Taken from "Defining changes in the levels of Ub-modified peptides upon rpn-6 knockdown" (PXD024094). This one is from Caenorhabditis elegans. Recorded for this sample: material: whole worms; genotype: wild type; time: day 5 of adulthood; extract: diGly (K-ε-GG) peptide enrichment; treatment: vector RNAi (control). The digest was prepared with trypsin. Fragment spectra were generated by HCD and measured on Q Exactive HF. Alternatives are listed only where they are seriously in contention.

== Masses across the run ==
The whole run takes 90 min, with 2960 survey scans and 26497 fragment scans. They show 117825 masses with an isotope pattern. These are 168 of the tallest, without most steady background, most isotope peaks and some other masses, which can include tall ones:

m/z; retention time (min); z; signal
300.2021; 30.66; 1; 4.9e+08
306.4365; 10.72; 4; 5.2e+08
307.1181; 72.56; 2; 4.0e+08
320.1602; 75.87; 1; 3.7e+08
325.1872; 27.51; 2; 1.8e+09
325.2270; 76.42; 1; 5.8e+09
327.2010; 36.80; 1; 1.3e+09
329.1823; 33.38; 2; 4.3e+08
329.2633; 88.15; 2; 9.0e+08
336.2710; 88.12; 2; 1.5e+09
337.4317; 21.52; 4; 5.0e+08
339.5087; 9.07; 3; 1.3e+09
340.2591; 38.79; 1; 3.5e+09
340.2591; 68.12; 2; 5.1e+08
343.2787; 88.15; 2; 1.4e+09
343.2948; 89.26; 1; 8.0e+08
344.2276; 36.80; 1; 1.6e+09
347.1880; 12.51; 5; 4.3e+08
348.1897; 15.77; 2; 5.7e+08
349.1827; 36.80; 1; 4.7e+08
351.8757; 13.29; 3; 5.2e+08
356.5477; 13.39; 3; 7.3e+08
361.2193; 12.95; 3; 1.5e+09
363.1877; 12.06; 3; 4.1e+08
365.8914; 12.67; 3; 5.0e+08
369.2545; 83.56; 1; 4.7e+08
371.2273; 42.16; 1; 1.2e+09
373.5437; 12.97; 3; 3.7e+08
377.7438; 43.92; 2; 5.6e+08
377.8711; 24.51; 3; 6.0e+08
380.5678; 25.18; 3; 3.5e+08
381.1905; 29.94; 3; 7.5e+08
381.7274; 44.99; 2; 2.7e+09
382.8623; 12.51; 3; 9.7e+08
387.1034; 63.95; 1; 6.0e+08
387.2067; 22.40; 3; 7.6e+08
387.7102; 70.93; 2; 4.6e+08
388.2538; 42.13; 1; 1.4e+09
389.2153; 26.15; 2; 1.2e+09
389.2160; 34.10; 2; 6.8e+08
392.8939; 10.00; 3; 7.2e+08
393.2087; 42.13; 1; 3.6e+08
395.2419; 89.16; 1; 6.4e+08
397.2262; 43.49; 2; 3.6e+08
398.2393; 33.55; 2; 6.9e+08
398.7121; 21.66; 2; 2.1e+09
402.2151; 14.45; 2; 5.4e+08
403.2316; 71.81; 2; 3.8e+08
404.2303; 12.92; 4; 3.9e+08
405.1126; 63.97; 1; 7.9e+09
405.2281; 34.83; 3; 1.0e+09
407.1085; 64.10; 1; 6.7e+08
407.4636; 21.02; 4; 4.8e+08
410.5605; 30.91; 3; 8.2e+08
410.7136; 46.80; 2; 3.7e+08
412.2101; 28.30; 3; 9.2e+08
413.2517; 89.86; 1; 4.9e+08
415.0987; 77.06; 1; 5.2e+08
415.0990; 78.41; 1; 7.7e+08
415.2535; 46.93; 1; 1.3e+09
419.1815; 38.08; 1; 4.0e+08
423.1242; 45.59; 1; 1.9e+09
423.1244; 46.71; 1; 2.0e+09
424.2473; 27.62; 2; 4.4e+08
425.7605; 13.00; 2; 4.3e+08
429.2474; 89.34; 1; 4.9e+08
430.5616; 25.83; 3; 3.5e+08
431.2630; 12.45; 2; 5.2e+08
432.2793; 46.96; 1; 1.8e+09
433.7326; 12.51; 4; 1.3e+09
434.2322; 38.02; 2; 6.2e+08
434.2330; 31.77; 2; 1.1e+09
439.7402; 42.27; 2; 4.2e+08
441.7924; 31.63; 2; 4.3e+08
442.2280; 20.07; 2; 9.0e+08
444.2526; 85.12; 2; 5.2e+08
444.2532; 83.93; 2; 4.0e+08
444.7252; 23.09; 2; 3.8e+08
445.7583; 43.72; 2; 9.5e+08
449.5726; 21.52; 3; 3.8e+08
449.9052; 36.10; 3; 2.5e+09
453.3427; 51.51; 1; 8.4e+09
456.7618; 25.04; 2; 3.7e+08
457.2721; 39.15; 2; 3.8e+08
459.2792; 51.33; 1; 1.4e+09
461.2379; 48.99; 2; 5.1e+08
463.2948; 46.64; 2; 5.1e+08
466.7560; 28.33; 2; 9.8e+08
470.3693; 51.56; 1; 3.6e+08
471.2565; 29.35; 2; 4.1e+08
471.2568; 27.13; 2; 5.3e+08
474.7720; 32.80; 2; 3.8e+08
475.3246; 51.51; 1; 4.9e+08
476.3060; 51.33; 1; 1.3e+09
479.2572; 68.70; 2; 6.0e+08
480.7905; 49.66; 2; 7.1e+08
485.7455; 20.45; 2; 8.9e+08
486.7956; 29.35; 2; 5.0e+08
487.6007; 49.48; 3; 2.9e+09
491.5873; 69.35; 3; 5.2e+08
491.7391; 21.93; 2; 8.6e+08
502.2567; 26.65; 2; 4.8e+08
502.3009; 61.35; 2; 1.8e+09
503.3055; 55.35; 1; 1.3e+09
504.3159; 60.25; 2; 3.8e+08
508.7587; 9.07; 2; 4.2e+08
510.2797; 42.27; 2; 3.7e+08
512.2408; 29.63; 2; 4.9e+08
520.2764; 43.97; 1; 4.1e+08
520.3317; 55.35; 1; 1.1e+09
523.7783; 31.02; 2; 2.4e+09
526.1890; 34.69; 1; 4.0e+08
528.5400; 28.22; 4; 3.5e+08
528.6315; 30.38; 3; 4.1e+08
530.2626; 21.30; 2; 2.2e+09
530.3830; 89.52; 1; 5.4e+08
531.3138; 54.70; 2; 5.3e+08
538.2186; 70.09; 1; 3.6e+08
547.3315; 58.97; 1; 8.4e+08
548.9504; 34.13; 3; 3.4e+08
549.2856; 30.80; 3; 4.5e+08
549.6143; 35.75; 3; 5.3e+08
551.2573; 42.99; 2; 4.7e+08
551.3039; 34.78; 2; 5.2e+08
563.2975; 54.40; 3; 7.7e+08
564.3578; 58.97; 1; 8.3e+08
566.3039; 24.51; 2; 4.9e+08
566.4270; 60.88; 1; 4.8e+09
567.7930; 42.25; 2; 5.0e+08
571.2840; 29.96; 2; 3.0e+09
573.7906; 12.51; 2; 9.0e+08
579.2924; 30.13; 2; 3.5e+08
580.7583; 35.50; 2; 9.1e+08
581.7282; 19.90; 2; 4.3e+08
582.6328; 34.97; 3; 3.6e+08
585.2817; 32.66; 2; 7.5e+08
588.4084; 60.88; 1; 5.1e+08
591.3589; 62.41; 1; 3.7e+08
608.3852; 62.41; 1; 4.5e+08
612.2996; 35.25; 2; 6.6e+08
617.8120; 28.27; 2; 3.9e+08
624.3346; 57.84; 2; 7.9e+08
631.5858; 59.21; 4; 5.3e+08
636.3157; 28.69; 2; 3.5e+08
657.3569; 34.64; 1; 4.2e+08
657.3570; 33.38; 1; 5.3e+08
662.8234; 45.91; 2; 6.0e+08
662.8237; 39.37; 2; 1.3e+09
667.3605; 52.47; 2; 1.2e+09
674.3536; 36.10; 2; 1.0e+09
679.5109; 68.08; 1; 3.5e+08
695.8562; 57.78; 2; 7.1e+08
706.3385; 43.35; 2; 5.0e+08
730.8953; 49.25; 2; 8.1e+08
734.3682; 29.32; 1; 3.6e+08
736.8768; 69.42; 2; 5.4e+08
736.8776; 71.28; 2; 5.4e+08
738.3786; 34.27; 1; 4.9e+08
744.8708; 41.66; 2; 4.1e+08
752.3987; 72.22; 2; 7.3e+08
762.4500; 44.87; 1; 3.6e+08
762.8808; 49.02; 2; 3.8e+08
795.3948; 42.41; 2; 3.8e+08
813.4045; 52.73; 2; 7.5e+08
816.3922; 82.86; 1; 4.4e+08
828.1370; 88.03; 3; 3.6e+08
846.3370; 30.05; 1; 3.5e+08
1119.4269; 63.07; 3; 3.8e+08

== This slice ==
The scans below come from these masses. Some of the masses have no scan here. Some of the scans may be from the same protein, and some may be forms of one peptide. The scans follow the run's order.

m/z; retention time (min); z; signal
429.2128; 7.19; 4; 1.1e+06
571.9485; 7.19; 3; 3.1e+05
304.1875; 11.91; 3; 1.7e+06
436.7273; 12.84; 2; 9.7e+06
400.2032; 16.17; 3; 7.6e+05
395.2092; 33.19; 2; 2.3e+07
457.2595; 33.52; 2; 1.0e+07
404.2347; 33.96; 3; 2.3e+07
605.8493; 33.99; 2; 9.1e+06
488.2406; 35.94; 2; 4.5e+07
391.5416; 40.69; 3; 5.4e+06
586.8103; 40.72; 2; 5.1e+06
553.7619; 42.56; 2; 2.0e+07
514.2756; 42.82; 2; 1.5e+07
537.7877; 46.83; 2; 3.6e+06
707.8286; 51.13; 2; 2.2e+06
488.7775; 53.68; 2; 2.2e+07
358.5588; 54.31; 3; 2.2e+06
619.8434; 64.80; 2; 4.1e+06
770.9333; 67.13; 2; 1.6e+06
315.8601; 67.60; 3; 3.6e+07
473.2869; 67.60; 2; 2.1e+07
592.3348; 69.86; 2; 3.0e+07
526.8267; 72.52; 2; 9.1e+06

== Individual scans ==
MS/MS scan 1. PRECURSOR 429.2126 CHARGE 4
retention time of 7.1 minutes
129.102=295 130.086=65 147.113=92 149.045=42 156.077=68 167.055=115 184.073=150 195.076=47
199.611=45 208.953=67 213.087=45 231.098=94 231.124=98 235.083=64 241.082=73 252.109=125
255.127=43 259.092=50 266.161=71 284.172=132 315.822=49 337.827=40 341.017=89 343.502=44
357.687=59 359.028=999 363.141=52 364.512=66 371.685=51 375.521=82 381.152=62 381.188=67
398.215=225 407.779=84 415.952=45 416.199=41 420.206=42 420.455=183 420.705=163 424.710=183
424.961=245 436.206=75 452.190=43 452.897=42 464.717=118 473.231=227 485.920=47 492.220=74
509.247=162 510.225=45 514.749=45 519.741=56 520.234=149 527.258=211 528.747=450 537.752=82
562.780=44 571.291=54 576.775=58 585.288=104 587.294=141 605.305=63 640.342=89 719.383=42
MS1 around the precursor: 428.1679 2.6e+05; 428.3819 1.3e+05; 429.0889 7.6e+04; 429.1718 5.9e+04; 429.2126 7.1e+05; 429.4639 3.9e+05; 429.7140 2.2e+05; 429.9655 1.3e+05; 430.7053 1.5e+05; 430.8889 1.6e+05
Marked peaks: 147.11 -> y1; 284.17 -> y2; 398.22 -> y3; 199.61 -> y3²⁺; 527.26 -> y4; 640.34 -> y5; 364.51 -> y9³⁺; 452.90 -> y11³⁺; 485.92 -> y12³⁺; 259.09 -> b2; 537.75 -> b9²⁺; 129.10 -> y1-H2O; 130.09 -> y1-NH3; 266.16 -> y2-H2O; 381.19 -> y3-NH3; 509.25 -> y4-H2O; 510.23 -> y4-NH3; 255.13 -> y4-H2O²⁺; 241.08 -> b2-H2O; 605.31 -> b5-H2O; 371.69 -> b6-H2O²⁺; 436.21 -> b7-H2O²⁺; 464.72 -> b8-H2O²⁺; 528.75 -> b9-H2O²⁺; 585.29 -> b10-H2O²⁺; 231.10 -> a2; 424.71 -> prec-H2O⁴⁺; 424.96 -> prec-NH3⁴⁺; 252.11 -> internal NH; 363.14 -> internal ENH-H2O; 381.15 -> internal ENH; 452.19 -> internal HEGQ
Sequence: EEVKHHEGQLENHK (99%)
From: ATPase inhibitor mai-2, mitochondrial (mai-2, O44441)

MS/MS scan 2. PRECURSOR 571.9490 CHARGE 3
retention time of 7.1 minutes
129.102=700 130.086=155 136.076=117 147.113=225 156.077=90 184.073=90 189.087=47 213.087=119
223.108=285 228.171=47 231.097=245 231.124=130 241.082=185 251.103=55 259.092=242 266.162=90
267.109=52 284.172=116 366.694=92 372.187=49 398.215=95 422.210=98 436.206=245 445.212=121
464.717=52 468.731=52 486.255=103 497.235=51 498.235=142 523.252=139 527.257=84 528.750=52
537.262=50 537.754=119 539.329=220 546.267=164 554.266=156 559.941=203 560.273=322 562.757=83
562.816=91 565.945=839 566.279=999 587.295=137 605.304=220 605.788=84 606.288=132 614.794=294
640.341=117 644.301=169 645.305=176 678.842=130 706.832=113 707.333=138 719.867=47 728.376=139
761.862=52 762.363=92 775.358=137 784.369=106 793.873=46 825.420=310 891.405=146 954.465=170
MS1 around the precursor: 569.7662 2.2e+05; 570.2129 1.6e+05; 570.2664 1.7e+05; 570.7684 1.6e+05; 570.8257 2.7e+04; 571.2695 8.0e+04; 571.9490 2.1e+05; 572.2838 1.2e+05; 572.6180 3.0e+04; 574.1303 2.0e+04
Same neutral mass as scan 1, in a different charge state and at about the same time. Shared peaks include that scan's b2, b9²⁺, y1, y2, y3, y4 and y5.
Marked peaks: 147.11 -> y1; 284.17 -> y2; 398.22 -> y3; 527.26 -> y4; 640.34 -> y5; 825.42 -> y7; 954.47 -> y8; 546.27 -> y9²⁺; 614.79 -> y10²⁺; 678.84 -> y11²⁺; 728.38 -> y12²⁺; 259.09 -> b2; 486.26 -> b4; 445.21 -> b7²⁺; 537.75 -> b9²⁺; 784.37 -> b13²⁺; 129.10 -> y1-H2O; 130.09 -> y1-NH3; 266.16 -> y2-H2O; 468.73 -> y8-H2O²⁺; 537.26 -> y9-H2O²⁺; 605.79 -> y10-H2O²⁺; 719.87 -> y12-NH3²⁺; 241.08 -> b2-H2O; 605.30 -> b5-H2O; 606.29 -> b5-NH3; 436.21 -> b7-H2O²⁺; 464.72 -> b8-H2O²⁺; 528.75 -> b9-H2O²⁺; 706.83 -> b12-H2O²⁺; 775.36 -> b13-H2O²⁺; 231.10 -> a2; 565.95 -> prec-H2O³⁺; 566.28 -> prec-NH3³⁺; 228.17 -> internal VK; 267.11 -> internal HE; 707.33 -> b12-H2O²⁺+i
Sequence: EEVKHHEGQLENHK (99%)
From: ATPase inhibitor mai-2, mitochondrial (mai-2, O44441)

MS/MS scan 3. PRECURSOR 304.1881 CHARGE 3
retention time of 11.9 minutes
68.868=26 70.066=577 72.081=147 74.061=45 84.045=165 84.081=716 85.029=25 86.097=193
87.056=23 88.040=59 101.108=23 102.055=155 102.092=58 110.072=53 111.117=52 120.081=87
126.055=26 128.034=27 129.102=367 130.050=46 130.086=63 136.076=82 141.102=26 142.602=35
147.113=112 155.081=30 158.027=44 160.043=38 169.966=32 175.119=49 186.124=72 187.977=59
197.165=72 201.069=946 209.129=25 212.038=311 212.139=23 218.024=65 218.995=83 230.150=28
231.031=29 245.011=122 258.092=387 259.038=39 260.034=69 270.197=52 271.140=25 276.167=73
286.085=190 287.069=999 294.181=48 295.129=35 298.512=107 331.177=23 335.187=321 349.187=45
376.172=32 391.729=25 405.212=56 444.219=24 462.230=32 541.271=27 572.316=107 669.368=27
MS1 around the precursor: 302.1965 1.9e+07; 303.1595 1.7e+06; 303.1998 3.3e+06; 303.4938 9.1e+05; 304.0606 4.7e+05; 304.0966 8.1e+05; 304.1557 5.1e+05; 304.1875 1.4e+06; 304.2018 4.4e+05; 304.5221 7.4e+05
Marked peaks: 147.11 -> y1; 74.06 -> y1²⁺; 572.32 -> y5; 669.37 -> y6; 335.19 -> y6²⁺; 391.73 -> y7²⁺; 129.10 -> y1-H2O; 130.09 -> y1-NH3; 101.11 -> a1; 298.51 -> prec-NH3³⁺; 70.07 -> imm. P; 84.08 -> imm. K-NH3; 86.10 -> imm. L/I; 88.04 -> imm. D
Sequence: KLPGDRPK (35%)
From: Peptidyl-prolyl cis-trans isomerase 5 (cyn-5, P52013), if the peptide is right

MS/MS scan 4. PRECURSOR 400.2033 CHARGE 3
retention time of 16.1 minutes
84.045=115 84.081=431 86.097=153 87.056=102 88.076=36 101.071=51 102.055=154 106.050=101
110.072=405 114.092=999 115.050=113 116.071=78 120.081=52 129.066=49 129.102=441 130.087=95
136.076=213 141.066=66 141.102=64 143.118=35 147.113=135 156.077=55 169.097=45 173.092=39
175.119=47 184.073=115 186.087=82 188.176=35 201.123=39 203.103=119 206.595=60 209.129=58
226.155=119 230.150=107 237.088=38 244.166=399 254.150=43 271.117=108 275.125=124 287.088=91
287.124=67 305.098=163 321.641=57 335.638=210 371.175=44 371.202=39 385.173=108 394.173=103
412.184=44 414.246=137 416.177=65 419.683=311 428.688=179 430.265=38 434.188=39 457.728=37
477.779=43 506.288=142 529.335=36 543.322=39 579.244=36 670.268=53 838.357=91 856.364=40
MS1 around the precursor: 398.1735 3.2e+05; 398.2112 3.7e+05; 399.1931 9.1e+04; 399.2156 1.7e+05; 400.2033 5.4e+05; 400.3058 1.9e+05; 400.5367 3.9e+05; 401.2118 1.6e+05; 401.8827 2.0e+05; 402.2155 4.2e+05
Marked peaks: 147.11 -> y1; 244.17 -> y2; 430.27 -> y4; 529.34 -> y5; 275.13 -> b2; 412.18 -> b3; 206.60 -> b3²⁺; 271.12 -> b4²⁺; 670.27 -> b5; 335.64 -> b5²⁺; 385.17 -> b6²⁺; 856.36 -> b7; 428.69 -> b7²⁺; 129.10 -> y1-H2O; 130.09 -> y1-NH3; 226.16 -> y2-H2O; 394.17 -> b3-H2O; 838.36 -> b7-H2O; 419.68 -> b7-H2O²⁺; 84.05 -> imm. E-H2O; 84.08 -> imm. K-NH3; 102.06 -> imm. E; 110.07 -> imm. H
Sequence: HHHEEVSVPK (99%)
From: Na(+)/H(+) exchange regulatory cofactor-like protein nrfl-1 (nrfl-1, G5EDM4)

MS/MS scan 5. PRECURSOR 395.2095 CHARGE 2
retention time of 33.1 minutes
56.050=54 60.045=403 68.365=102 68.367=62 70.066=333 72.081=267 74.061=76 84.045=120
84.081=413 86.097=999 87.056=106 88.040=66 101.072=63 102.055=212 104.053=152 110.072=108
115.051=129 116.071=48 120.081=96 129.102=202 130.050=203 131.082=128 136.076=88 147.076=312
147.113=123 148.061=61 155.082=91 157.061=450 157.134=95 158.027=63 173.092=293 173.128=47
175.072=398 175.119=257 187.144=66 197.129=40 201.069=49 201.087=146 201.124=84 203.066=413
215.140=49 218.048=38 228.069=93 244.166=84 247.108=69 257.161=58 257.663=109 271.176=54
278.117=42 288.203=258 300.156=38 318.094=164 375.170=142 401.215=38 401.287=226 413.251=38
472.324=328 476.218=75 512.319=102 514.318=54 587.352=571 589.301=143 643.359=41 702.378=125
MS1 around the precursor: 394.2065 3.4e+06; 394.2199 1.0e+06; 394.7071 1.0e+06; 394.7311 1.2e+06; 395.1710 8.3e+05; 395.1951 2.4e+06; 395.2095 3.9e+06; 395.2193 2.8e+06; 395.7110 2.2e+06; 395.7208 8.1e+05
Marked peaks: 175.12 -> y1; 288.20 -> y2; 401.29 -> y3; 472.32 -> y4; 587.35 -> y5; 702.38 -> y6; 203.07 -> b2; 318.09 -> b3; 271.18 -> y2-NH3; 60.05 -> a1; 175.07 -> a2; 300.16 -> internal DAI; 86.10 -> imm. L/I; 88.04 -> imm. D
Sequence: SDDAILR (99%)
From: Small ribosomal subunit protein eS21 (rps-21, P49197)

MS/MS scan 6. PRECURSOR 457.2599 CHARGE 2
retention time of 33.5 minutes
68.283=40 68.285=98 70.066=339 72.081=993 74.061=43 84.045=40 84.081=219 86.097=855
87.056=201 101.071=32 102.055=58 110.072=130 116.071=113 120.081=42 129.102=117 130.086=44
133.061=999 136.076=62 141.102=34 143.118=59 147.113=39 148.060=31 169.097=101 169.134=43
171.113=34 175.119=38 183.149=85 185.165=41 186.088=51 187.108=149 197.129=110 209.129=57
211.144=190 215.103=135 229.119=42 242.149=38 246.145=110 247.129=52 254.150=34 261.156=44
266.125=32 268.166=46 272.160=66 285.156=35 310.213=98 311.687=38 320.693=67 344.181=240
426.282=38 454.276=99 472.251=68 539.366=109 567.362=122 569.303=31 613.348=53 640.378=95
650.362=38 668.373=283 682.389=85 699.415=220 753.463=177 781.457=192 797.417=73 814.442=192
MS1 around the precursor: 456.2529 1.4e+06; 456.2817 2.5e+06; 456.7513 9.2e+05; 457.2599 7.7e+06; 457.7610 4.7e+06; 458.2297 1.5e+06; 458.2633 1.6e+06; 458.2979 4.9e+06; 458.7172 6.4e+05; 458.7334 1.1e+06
Marked peaks: 133.06 -> y1; 246.15 -> y2; 699.42 -> y6; 814.44 -> y7; 215.10 -> b2; 472.25 -> b4; 569.30 -> b5; 285.16 -> b5²⁺; 668.37 -> b6; 781.46 -> b7; 229.12 -> y2-NH3; 682.39 -> y6-NH3; 797.42 -> y7-NH3; 650.36 -> b6-H2O; 187.11 -> a2; 640.38 -> a6; 753.46 -> a7; 169.13 -> internal PV-CO; 197.13 -> internal PV; 310.21 -> internal PVI; 454.28 -> internal TRPV; 70.07 -> imm. P; 72.08 -> imm. V; 74.06 -> imm. T; 86.10 -> imm. L/I; 87.06 -> imm. N
Sequence: VDTRPVIN (99%)
From: Na(+)/H(+) exchange regulatory cofactor-like protein nrfl-1 (nrfl-1, G5EDM4)

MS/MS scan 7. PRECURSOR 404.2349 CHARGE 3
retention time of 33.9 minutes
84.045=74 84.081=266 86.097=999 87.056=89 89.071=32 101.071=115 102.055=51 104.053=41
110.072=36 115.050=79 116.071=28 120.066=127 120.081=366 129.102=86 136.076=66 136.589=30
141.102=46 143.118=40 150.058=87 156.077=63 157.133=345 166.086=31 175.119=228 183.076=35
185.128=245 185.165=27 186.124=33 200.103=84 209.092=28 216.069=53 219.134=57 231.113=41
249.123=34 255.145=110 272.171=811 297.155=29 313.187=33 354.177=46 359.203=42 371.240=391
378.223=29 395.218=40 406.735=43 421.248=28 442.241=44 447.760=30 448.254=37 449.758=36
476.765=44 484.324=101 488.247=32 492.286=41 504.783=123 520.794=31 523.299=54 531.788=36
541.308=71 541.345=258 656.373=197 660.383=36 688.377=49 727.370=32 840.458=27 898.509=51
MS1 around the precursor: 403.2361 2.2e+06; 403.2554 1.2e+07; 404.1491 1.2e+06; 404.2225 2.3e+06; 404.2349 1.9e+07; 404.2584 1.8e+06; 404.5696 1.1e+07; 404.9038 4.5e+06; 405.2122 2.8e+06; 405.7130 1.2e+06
Marked peaks: 175.12 -> y1; 272.17 -> y2; 136.59 -> y2²⁺; 371.24 -> y3; 186.12 -> y3²⁺; 484.32 -> y4; 541.35 -> y5; 656.37 -> y6; 898.51 -> y7; 449.76 -> y7²⁺; 185.13 -> b2; 313.19 -> b3; 727.37 -> b6; 840.46 -> b7; 255.15 -> y2-NH3; 504.78 -> y8-H2O²⁺; 157.13 -> a2; 200.10 -> internal AQ; 442.24 -> internal AQK[GG]; 84.05 -> imm. Q-NH3; 86.10 -> imm. L/I; 101.07 -> imm. Q
Sequence: LAQK[GG]DGLVPR (99%)
From: Small ribosomal subunit protein eS21 (rps-21, P49197)

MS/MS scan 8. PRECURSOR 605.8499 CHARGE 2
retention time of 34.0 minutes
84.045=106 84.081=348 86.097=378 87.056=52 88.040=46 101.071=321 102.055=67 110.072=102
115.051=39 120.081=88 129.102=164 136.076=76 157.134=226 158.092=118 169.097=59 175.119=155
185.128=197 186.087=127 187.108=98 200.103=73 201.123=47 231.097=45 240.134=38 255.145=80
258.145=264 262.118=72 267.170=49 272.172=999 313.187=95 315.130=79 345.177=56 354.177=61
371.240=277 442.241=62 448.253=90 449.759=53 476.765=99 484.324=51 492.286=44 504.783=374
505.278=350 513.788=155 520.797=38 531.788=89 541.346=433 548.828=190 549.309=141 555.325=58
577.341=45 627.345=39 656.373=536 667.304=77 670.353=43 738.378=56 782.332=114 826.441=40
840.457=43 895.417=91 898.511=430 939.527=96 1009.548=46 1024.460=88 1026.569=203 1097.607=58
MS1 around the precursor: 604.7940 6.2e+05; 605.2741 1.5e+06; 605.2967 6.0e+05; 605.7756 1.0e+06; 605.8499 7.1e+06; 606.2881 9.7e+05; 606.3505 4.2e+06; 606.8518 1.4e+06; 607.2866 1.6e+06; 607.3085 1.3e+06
Same neutral mass as scan 7, at another charge and at about the same time. The peaks in common include that scan's y1, y2, y3, y4, y5, y6, y7 and y7²⁺.
Marked peaks: 175.12 -> y1; 272.17 -> y2; 371.24 -> y3; 484.32 -> y4; 541.35 -> y5; 656.37 -> y6; 898.51 -> y7; 449.76 -> y7²⁺; 1026.57 -> y8; 513.79 -> y8²⁺; 1097.61 -> y9; 549.31 -> y9²⁺; 185.13 -> b2; 313.19 -> b3; 555.33 -> b4; 670.35 -> b5; 840.46 -> b7; 939.53 -> b8; 158.09 -> y1-NH3; 255.15 -> y2-NH3; 1009.55 -> y8-NH3; 504.78 -> y8-H2O²⁺; 505.28 -> y8-NH3²⁺; 157.13 -> a2; 200.10 -> internal AQ; 442.24 -> internal AQK[GG]; 84.05 -> imm. Q-NH3; 86.10 -> imm. L/I; 88.04 -> imm. D; 101.07 -> imm. Q
Sequence: LAQK[GG]DGLVPR (99%)
From: Small ribosomal subunit protein eS21 (rps-21, P49197)

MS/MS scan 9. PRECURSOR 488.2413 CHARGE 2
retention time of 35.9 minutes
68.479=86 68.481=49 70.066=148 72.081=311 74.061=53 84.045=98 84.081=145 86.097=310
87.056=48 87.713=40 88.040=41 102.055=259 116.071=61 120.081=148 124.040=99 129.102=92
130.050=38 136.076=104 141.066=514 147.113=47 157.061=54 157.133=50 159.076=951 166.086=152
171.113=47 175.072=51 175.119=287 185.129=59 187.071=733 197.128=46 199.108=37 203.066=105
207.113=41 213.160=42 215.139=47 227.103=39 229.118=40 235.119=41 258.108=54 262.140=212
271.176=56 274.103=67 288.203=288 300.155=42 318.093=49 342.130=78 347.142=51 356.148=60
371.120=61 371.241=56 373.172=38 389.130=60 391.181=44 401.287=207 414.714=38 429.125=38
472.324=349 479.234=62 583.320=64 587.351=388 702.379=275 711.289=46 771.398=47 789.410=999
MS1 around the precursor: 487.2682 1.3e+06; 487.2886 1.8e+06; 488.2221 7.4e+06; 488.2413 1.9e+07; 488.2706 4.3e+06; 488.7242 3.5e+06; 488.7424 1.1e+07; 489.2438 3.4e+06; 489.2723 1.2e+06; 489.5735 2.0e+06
Relative to scan 5, the neutral mass is about 186.06 Da heavier. Recurring here: scan 5's y1, y2, y3, y4, y5 and y6. Moved by the same mass: that scan's b2 to 389.13 (b4 here).
Marked peaks: 175.12 -> y1; 288.20 -> y2; 401.29 -> y3; 472.32 -> y4; 587.35 -> y5; 702.38 -> y6; 789.41 -> y7; 187.07 -> b2; 274.10 -> b3; 389.13 -> b4; 271.18 -> y2-NH3; 771.40 -> y7-H2O; 371.12 -> b4-H2O; 159.08 -> a2; 479.23 -> prec-H2O²⁺; 157.13 -> internal AI-CO; 175.07 -> internal SD-CO; 185.13 -> internal AI; 203.07 -> internal SD; 300.16 -> internal DAI; 318.09 -> internal SDD; 84.05 -> imm. E-H2O; 86.10 -> imm. L/I; 88.04 -> imm. D; 102.06 -> imm. E
Sequence: GESDDAILR (99%)
From: Small ribosomal subunit protein eS21 (rps-21, P49197)

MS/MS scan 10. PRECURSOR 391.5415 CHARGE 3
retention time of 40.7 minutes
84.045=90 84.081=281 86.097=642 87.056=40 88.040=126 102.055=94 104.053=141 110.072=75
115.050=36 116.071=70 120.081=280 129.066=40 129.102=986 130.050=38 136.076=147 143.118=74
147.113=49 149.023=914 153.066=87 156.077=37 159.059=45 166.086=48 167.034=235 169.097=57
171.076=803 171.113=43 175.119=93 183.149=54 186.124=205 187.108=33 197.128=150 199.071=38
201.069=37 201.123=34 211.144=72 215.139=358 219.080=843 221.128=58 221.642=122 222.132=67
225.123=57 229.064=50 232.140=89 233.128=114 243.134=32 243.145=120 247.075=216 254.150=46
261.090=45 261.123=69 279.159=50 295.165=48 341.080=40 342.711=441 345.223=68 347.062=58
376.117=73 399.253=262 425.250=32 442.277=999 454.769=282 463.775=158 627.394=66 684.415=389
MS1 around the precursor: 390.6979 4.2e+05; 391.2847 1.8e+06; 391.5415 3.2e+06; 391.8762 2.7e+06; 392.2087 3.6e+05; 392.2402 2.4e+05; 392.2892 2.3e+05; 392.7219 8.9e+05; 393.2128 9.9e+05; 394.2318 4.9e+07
Marked peaks: 175.12 -> y1; 232.14 -> y2; 345.22 -> y3; 442.28 -> y4; 221.64 -> y4²⁺; 627.39 -> y6; 684.42 -> y7; 342.71 -> y7²⁺; 399.25 -> y8²⁺; 463.78 -> y9²⁺; 247.08 -> b2; 376.12 -> b3; 425.25 -> y4-NH3; 454.77 -> y9-H2O²⁺; 229.06 -> b2-H2O; 88.04 -> a1; 219.08 -> a2; 87.06 -> internal GG-CO; 115.05 -> internal GG; 143.12 -> internal IG-CO; 171.11 -> internal IG; 183.15 -> internal PI-CO; 186.12 -> internal GK; 211.14 -> internal PI; 215.14 -> internal EI-CO; 225.12 -> internal EI-H2O; 243.13 -> internal EI; 243.15 -> internal GGK; 261.09 -> internal ME; 84.05 -> imm. E-H2O; 84.08 -> imm. K-NH3; 86.10 -> imm. L/I; 102.06 -> imm. E; 104.05 -> imm. M
Sequence: DMEIGGKPIGR (99%)
From: Peptidyl-prolyl cis-trans isomerase 5 (cyn-5, P52013)

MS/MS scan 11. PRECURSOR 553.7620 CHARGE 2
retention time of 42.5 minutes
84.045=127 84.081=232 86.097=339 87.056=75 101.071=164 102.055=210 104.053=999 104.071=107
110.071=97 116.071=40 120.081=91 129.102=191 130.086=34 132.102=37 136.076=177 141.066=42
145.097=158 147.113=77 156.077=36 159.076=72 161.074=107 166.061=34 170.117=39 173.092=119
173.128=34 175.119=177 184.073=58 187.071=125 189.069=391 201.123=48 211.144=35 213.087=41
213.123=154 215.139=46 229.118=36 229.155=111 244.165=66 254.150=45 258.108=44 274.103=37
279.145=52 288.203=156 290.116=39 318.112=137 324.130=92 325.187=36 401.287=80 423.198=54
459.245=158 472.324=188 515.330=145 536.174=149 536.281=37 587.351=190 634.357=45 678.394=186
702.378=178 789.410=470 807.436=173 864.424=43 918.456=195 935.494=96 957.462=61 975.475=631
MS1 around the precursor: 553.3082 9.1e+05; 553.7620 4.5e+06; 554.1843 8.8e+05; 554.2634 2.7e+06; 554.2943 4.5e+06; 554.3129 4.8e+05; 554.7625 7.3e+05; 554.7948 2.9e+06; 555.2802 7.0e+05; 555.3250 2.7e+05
Against scan 9, this peptide measures about 131.04 Da heavier. Recurring here: scan 9's y1, y2, y3, y4, y5, y6 and y7. Moved by the same mass: that scan's b2 to 318.11 (b3 here).
Marked peaks: 175.12 -> y1; 288.20 -> y2; 401.29 -> y3; 472.32 -> y4; 587.35 -> y5; 702.38 -> y6; 789.41 -> y7; 918.46 -> y8; 975.48 -> y9; 189.07 -> b2; 318.11 -> b3; 957.46 -> y9-H2O; 161.07 -> a2; 290.12 -> a3; 159.08 -> internal GE-CO; 187.07 -> internal GE; 274.10 -> internal GES; 84.05 -> imm. E-H2O; 86.10 -> imm. L/I; 102.06 -> imm. E; 104.05 -> imm. M
Sequence: MGESDDAILR (99%)
From: Small ribosomal subunit protein eS21 (rps-21, P49197)

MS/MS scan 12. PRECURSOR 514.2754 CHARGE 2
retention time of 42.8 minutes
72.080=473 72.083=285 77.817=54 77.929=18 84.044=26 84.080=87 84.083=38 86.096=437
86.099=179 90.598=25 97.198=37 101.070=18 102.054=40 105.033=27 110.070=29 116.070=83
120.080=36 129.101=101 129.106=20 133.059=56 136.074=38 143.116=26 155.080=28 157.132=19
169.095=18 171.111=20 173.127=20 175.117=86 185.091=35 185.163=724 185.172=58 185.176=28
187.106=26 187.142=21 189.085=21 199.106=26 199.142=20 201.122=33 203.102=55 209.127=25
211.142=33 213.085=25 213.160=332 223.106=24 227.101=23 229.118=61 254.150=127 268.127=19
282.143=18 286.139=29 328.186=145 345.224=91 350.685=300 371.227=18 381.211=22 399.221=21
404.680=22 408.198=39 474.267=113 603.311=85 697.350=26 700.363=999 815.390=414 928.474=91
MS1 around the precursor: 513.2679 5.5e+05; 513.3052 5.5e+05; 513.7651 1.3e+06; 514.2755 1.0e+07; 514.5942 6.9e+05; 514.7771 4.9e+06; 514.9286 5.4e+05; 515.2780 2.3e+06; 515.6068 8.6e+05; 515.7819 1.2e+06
Marked peaks: 175.12 -> y1; 345.22 -> y3; 474.27 -> y4; 603.31 -> y5; 700.36 -> y6; 350.69 -> y6²⁺; 815.39 -> y7; 408.20 -> y7²⁺; 928.47 -> y8; 213.16 -> b2; 328.19 -> b3; 185.16 -> a2; 143.12 -> internal GI-CO; 171.11 -> internal GI; 185.09 -> internal DP-CO; 199.11 -> internal PE-CO; 201.12 -> internal LD-CO; 213.09 -> internal DP; 227.10 -> internal PE; 229.12 -> internal LD; 72.08 -> imm. V; 84.04 -> imm. E-H2O; 86.10 -> imm. L/I; 102.05 -> imm. E
Sequence: VLDPEEGIR (99%)
From: Probable citrate synthase, mitochondrial (cts-1, P34575)

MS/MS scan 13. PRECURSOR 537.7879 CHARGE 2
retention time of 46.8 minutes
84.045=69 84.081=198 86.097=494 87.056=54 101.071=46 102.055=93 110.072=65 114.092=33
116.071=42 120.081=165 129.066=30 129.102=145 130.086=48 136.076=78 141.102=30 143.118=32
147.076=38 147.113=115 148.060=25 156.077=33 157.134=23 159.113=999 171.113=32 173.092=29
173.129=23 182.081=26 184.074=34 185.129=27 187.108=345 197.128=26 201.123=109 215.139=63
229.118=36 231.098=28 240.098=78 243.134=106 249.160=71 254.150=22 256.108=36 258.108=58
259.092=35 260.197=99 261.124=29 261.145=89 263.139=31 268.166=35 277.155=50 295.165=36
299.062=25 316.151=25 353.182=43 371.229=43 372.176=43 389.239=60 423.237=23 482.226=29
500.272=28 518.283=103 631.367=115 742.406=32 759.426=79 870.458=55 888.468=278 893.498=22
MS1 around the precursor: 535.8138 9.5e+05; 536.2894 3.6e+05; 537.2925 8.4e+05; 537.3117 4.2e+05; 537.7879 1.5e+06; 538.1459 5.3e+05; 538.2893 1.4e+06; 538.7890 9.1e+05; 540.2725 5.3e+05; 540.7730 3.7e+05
Marked peaks: 147.11 -> y1; 260.20 -> y2; 389.24 -> y3; 518.28 -> y4; 631.37 -> y5; 759.43 -> y6; 888.47 -> y7; 187.11 -> b2; 316.15 -> b3; 129.10 -> y1-H2O; 130.09 -> y1-NH3; 371.23 -> y3-H2O; 500.27 -> y4-H2O; 870.46 -> y7-H2O; 159.11 -> a2; 201.12 -> internal VE-CO; 215.14 -> internal LE-CO; 229.12 -> internal VE; 231.10 -> internal EE-CO; 240.10 -> internal EQ-H2O; 243.13 -> internal LE; 258.11 -> internal EQ; 259.09 -> internal EE; 372.18 -> internal LEE; 84.05 -> imm. E-H2O; 84.08 -> imm. K-NH3; 86.10 -> imm. L/I; 101.07 -> imm. Q; 102.06 -> imm. E
Sequence: SVEQLEELK (99%)
From: Protein disulfide-isomerase 1 (pdi-1, Q17967)

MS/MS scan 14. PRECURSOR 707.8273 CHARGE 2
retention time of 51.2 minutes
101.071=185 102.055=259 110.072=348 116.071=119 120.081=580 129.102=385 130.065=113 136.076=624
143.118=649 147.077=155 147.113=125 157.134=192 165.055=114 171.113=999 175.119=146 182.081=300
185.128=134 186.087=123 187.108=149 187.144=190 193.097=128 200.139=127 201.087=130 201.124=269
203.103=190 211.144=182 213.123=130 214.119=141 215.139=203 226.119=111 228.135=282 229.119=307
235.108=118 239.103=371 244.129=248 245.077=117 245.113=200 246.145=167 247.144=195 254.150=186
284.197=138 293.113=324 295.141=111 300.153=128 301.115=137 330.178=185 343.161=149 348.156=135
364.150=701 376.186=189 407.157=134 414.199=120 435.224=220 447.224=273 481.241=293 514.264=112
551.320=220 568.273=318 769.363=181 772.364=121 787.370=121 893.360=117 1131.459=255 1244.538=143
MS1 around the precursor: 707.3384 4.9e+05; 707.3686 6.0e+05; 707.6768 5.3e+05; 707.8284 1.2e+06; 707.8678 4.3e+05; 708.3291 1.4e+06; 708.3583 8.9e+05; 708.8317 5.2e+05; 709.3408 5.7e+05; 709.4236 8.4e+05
Marked peaks: 182.08 -> y1; 239.10 -> y2; 481.24 -> y3; 568.27 -> y4; 772.36 -> y6; 1131.46 -> y9; 1244.54 -> y10; 171.11 -> b2; 284.20 -> b3; 143.12 -> a2; 300.15 -> internal AID; 407.16 -> internal DGFS; 102.06 -> imm. E; 120.08 -> imm. F; 136.08 -> imm. Y
Sequence: VAIDEDGFSK[GG]GY (99%)
From: Polyadenylate-binding protein (Q17350)

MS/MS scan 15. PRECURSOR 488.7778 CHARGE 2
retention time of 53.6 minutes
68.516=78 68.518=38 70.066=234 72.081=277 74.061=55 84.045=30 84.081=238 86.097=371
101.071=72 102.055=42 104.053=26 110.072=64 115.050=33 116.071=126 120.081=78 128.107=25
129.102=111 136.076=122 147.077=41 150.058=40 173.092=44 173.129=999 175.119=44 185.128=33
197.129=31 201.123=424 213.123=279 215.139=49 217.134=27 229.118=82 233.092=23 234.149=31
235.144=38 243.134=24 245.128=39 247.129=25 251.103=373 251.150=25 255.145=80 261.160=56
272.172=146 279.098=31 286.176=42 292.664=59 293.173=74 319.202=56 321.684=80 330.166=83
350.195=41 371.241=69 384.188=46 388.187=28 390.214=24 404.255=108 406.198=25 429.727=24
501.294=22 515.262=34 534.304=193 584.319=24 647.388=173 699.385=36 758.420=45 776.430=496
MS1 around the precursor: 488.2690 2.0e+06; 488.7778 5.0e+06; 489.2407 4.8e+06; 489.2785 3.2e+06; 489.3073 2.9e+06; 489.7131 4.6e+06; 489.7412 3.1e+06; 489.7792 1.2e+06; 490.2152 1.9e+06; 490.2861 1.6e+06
Marked peaks: 175.12 -> y1; 272.17 -> y2; 371.24 -> y3; 534.30 -> y4; 647.39 -> y5; 776.43 -> y6; 201.12 -> b2; 330.17 -> b3; 255.15 -> y2-NH3; 758.42 -> y6-H2O; 74.06 -> a1; 173.13 -> a2; 197.13 -> internal VP; 215.14 -> internal EL-CO; 229.12 -> internal VE; 243.13 -> internal EL; 388.19 -> internal ELY-H2O; 406.20 -> internal ELY; 70.07 -> imm. P; 72.08 -> imm. V; 84.05 -> imm. E-H2O; 86.10 -> imm. L/I; 102.06 -> imm. E; 136.08 -> imm. Y
Sequence: TVELYVPR (99%)
From: Small ribosomal subunit protein eS21 (rps-21, P49197)

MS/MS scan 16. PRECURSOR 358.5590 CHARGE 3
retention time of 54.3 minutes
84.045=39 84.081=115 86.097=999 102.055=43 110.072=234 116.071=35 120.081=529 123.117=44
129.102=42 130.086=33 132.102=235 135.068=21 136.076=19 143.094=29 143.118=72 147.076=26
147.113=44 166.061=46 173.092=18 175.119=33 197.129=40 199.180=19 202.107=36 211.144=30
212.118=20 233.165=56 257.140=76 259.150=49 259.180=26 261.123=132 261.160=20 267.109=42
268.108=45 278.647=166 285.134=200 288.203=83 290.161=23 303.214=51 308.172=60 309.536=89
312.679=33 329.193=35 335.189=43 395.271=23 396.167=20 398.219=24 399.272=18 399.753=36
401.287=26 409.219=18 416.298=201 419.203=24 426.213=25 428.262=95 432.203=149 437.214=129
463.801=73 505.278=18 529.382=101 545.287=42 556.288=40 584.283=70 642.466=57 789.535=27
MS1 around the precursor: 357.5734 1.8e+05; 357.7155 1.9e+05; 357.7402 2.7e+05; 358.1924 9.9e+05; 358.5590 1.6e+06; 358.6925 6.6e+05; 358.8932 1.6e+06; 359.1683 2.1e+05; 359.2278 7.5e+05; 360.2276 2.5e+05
Marked peaks: 147.11 -> y1; 303.21 -> y2; 416.30 -> y3; 529.38 -> y4; 642.47 -> y5; 789.54 -> y6; 395.27 -> y6²⁺; 463.80 -> y7²⁺; 309.54 -> y7³⁺; 285.13 -> b2; 432.20 -> b3; 545.29 -> b4; 129.10 -> y1-H2O; 130.09 -> y1-NH3; 399.27 -> y3-NH3; 257.14 -> a2; 233.17 -> internal FL-CO; 261.16 -> internal FL; 398.22 -> internal HFL; 84.08 -> imm. K-NH3; 86.10 -> imm. L/I; 110.07 -> imm. H; 120.08 -> imm. F
Sequence: FHFLIIRK (99%)
From: Protein disulfide-isomerase 1 (pdi-1, Q17967)

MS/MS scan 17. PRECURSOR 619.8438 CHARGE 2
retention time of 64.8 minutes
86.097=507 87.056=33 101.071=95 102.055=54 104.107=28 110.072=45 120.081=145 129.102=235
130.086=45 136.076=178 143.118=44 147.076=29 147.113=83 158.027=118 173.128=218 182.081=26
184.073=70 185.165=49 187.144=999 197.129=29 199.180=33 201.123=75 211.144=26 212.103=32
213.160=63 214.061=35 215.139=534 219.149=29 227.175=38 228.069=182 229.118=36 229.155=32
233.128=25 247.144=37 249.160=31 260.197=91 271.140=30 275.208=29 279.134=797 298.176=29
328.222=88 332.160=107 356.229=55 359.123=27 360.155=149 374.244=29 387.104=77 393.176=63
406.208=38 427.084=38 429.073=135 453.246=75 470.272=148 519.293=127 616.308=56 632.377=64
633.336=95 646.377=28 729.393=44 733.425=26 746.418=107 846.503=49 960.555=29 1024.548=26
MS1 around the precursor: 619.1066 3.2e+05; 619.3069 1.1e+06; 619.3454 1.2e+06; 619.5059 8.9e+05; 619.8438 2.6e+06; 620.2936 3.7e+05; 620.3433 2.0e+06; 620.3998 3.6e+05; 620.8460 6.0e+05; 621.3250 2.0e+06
Marked peaks: 182.08 -> y1; 279.13 -> y2; 393.18 -> y3; 1024.55 -> y7; 215.14 -> b2; 328.22 -> b3; 733.43 -> b5; 846.50 -> b6; 960.56 -> b7; 197.13 -> b2-H2O; 187.14 -> a2; 199.18 -> internal LL-CO; 212.10 -> internal NP; 227.18 -> internal LL; 356.23 -> internal K[GG]L; 406.21 -> internal YK[GG]; 470.27 -> internal K[GG]LN; 519.29 -> internal LYK[GG]; 632.38 -> internal LLYK[GG]; 633.34 -> internal YK[GG]LN; 86.10 -> imm. L/I; 87.06 -> imm. N; 136.08 -> imm. Y
Sequence: TLLYK[GG]LNPY (99%)
From: Large ribosomal subunit protein uL4 (rpl-4, O02056)

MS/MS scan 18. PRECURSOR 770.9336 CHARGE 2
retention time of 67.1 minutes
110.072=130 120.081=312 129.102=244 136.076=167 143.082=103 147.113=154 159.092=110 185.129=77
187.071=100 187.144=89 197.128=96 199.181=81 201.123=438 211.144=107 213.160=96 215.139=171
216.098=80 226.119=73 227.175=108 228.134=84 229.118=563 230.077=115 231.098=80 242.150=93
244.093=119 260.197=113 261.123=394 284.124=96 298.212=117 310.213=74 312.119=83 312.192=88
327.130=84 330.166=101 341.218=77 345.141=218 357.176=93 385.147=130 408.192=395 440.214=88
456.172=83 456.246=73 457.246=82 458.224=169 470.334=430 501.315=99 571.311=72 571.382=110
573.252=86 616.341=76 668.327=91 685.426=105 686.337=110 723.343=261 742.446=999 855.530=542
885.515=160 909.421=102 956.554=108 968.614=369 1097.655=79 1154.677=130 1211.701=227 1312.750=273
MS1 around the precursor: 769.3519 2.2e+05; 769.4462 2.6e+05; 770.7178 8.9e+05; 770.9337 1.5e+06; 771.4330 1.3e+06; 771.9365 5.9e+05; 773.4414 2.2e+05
Marked peaks: 147.11 -> y1; 260.20 -> y2; 470.33 -> y4; 571.38 -> y5; 685.43 -> y6; 742.45 -> y7; 855.53 -> y8; 968.61 -> y9; 1097.66 -> y10; 1154.68 -> y11; 1211.70 -> y12; 1312.75 -> y13; 229.12 -> b2; 330.17 -> b3; 573.25 -> b6; 686.34 -> b7; 129.10 -> y1-H2O; 668.33 -> b7-H2O; 201.12 -> a2; 187.07 -> internal GE; 199.18 -> internal LI-CO; 211.14 -> internal PL; 216.10 -> internal NT; 227.18 -> internal LI; 231.10 -> internal ET; 244.09 -> internal GGE; 312.19 -> internal TPL; 345.14 -> internal ETGG; 357.18 -> internal GGEL
Sequence: VETGGELIGNTPLLK (99%)
From: Bifunctional L-3-cyanoalanine synthase/cysteine synthase (cysl-2, O45679)

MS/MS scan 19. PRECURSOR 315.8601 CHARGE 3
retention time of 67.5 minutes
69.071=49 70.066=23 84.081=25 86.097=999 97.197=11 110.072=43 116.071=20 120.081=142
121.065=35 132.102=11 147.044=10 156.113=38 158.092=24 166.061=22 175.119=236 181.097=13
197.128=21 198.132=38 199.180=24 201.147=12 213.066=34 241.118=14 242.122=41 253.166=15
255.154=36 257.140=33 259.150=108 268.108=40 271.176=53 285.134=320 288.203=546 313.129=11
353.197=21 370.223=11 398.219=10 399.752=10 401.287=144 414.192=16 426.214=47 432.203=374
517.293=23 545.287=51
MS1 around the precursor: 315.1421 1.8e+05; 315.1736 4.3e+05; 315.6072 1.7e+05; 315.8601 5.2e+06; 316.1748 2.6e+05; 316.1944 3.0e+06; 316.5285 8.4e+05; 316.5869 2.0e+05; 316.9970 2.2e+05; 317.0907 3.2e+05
Relative to scan 16, this peptide measures about 128.10 Da lighter. Recurring here: that scan's b2, b3 and b4. Moved by the same mass, divided by the ion's charge: scan 16's y2 to 175.12 (y1 here), y3 to 288.20 (y2 here), y4 to 401.29 (y3 here), y7²⁺ to 399.75 (y6²⁺ here).
Marked peaks: 175.12 -> y1; 288.20 -> y2; 401.29 -> y3; 201.15 -> y3²⁺; 399.75 -> y6²⁺; 285.13 -> b2; 432.20 -> b3; 545.29 -> b4; 158.09 -> y1-NH3; 271.18 -> y2-NH3; 414.19 -> b3-H2O; 257.14 -> a2; 517.29 -> a4; 398.22 -> internal HFL; 86.10 -> imm. L/I; 110.07 -> imm. H; 120.08 -> imm. F
Sequence: FHFLIIR (98%)
From: Protein disulfide-isomerase 1 (pdi-1, Q17967)

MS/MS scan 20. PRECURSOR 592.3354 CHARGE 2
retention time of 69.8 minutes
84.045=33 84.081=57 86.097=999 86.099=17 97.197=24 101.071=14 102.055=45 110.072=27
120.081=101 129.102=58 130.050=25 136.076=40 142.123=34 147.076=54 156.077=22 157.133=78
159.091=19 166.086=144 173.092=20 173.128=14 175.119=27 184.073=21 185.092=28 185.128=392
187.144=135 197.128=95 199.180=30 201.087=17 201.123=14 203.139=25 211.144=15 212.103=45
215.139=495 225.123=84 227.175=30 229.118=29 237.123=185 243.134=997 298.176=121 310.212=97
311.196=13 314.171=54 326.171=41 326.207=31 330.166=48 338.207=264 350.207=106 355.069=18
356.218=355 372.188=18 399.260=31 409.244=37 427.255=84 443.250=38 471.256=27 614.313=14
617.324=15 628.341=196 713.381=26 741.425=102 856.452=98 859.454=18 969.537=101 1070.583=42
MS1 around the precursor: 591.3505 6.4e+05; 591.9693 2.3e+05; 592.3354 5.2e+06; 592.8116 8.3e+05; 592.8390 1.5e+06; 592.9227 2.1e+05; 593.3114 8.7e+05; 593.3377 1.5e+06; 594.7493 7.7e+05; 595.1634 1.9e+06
Marked peaks: 175.12 -> y1; 628.34 -> y5; 741.43 -> y6; 856.45 -> y7; 969.54 -> y8; 1070.58 -> y9; 215.14 -> b2; 443.25 -> b4; 197.13 -> b2-H2O; 310.21 -> b3-H2O; 187.14 -> a2; 326.17 -> internal DLP; 330.17 -> internal TLD; 84.05 -> imm. E-H2O; 86.10 -> imm. L/I; 102.06 -> imm. E
Sequence: ITLDLPNIER (99%)
From: Na(+)/H(+) exchange regulatory cofactor-like protein nrfl-1 (nrfl-1, G5EDM4)

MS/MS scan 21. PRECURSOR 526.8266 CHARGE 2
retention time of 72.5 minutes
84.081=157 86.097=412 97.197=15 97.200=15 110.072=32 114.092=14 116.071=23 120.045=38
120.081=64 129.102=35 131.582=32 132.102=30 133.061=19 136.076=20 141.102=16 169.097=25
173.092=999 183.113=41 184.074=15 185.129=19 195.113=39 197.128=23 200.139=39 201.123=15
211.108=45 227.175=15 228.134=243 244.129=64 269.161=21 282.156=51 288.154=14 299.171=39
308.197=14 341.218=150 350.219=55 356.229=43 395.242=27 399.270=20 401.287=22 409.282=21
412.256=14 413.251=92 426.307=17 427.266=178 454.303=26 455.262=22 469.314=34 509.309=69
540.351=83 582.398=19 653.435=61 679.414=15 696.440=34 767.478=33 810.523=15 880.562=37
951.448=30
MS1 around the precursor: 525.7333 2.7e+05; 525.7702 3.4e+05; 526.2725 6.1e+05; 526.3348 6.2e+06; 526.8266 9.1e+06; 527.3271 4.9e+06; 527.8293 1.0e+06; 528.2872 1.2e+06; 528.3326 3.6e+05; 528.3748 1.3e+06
Marked peaks: 173.09 -> y2; 244.13 -> y3; 228.13 -> b2; 341.22 -> b3; 454.30 -> b4; 696.44 -> b5; 880.56 -> b7; 211.11 -> b2-NH3; 679.41 -> b5-NH3; 200.14 -> a2; 426.31 -> a4; 141.10 -> internal AP-CO; 169.10 -> internal AP; 185.13 -> internal LA; 227.18 -> internal LL; 356.23 -> internal LK[GG]; 427.27 -> internal K[GG]LA; 469.31 -> internal LLK[GG]; 540.35 -> internal LK[GG]LA; 582.40 -> internal LLK[GG]L; 86.10 -> imm. L/I
Sequence: LNLLK[GG]LAPG (95%)
From: Large ribosomal subunit protein uL4 (rpl-4, O02056)

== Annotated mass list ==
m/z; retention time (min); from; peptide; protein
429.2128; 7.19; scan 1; EEVKHHEGQLENHK; mai-2
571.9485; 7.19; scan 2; EEVKHHEGQLENHK; mai-2
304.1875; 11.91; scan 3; KLPGDRPK (only a guess); cyn-5, if the peptide is right
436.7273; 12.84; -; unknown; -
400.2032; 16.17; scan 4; HHHEEVSVPK; nrfl-1
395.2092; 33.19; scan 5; SDDAILR; rps-21
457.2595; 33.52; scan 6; VDTRPVIN; nrfl-1
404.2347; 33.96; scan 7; LAQK[GG]DGLVPR; rps-21
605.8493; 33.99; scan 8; LAQK[GG]DGLVPR; rps-21
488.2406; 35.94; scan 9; GESDDAILR; rps-21
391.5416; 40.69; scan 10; DMEIGGKPIGR; cyn-5
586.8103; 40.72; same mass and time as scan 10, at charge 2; DMEIGGKPIGR; cyn-5
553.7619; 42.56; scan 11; MGESDDAILR; rps-21
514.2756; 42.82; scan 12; VLDPEEGIR; cts-1
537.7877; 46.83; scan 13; SVEQLEELK; pdi-1
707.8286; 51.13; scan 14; VAIDEDGFSK[GG]GY; Polyadenylate-binding protein (Q17350)
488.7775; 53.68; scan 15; TVELYVPR; rps-21
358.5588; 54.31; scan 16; FHFLIIRK; pdi-1
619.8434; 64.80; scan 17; TLLYK[GG]LNPY; rpl-4
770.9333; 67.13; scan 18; VETGGELIGNTPLLK; cysl-2
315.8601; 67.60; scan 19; FHFLIIR; pdi-1
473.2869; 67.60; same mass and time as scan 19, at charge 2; FHFLIIR; pdi-1
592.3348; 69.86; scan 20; ITLDLPNIER; nrfl-1
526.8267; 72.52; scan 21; LNLLK[GG]LAPG; rpl-4

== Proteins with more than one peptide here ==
- Scans 4, 6 and 20: 3 peptides of Na(+)/H(+) exchange regulatory cofactor-like protein nrfl-1 (nrfl-1, G5EDM4). These scans cover residues 106-115, 245-252 and 257-266 of its 467 residues.
- Scans 5, 7, 8, 9, 11 and 15: 5 peptides of Small ribosomal subunit protein eS21 (rps-21, P49197). These scans cover residues 8-15 and 63-82 of its 88 residues.
- Scans 13, 16 and 19: 3 peptides of Protein disulfide-isomerase 1 (pdi-1, Q17967). These scans cover residues 138-146 and 256-263 of its 485 residues.
- Scans 17 and 21: 2 peptides of Large ribosomal subunit protein uL4 (rpl-4, O02056). These scans cover residues 234-242 and 323-331 of its 345 residues.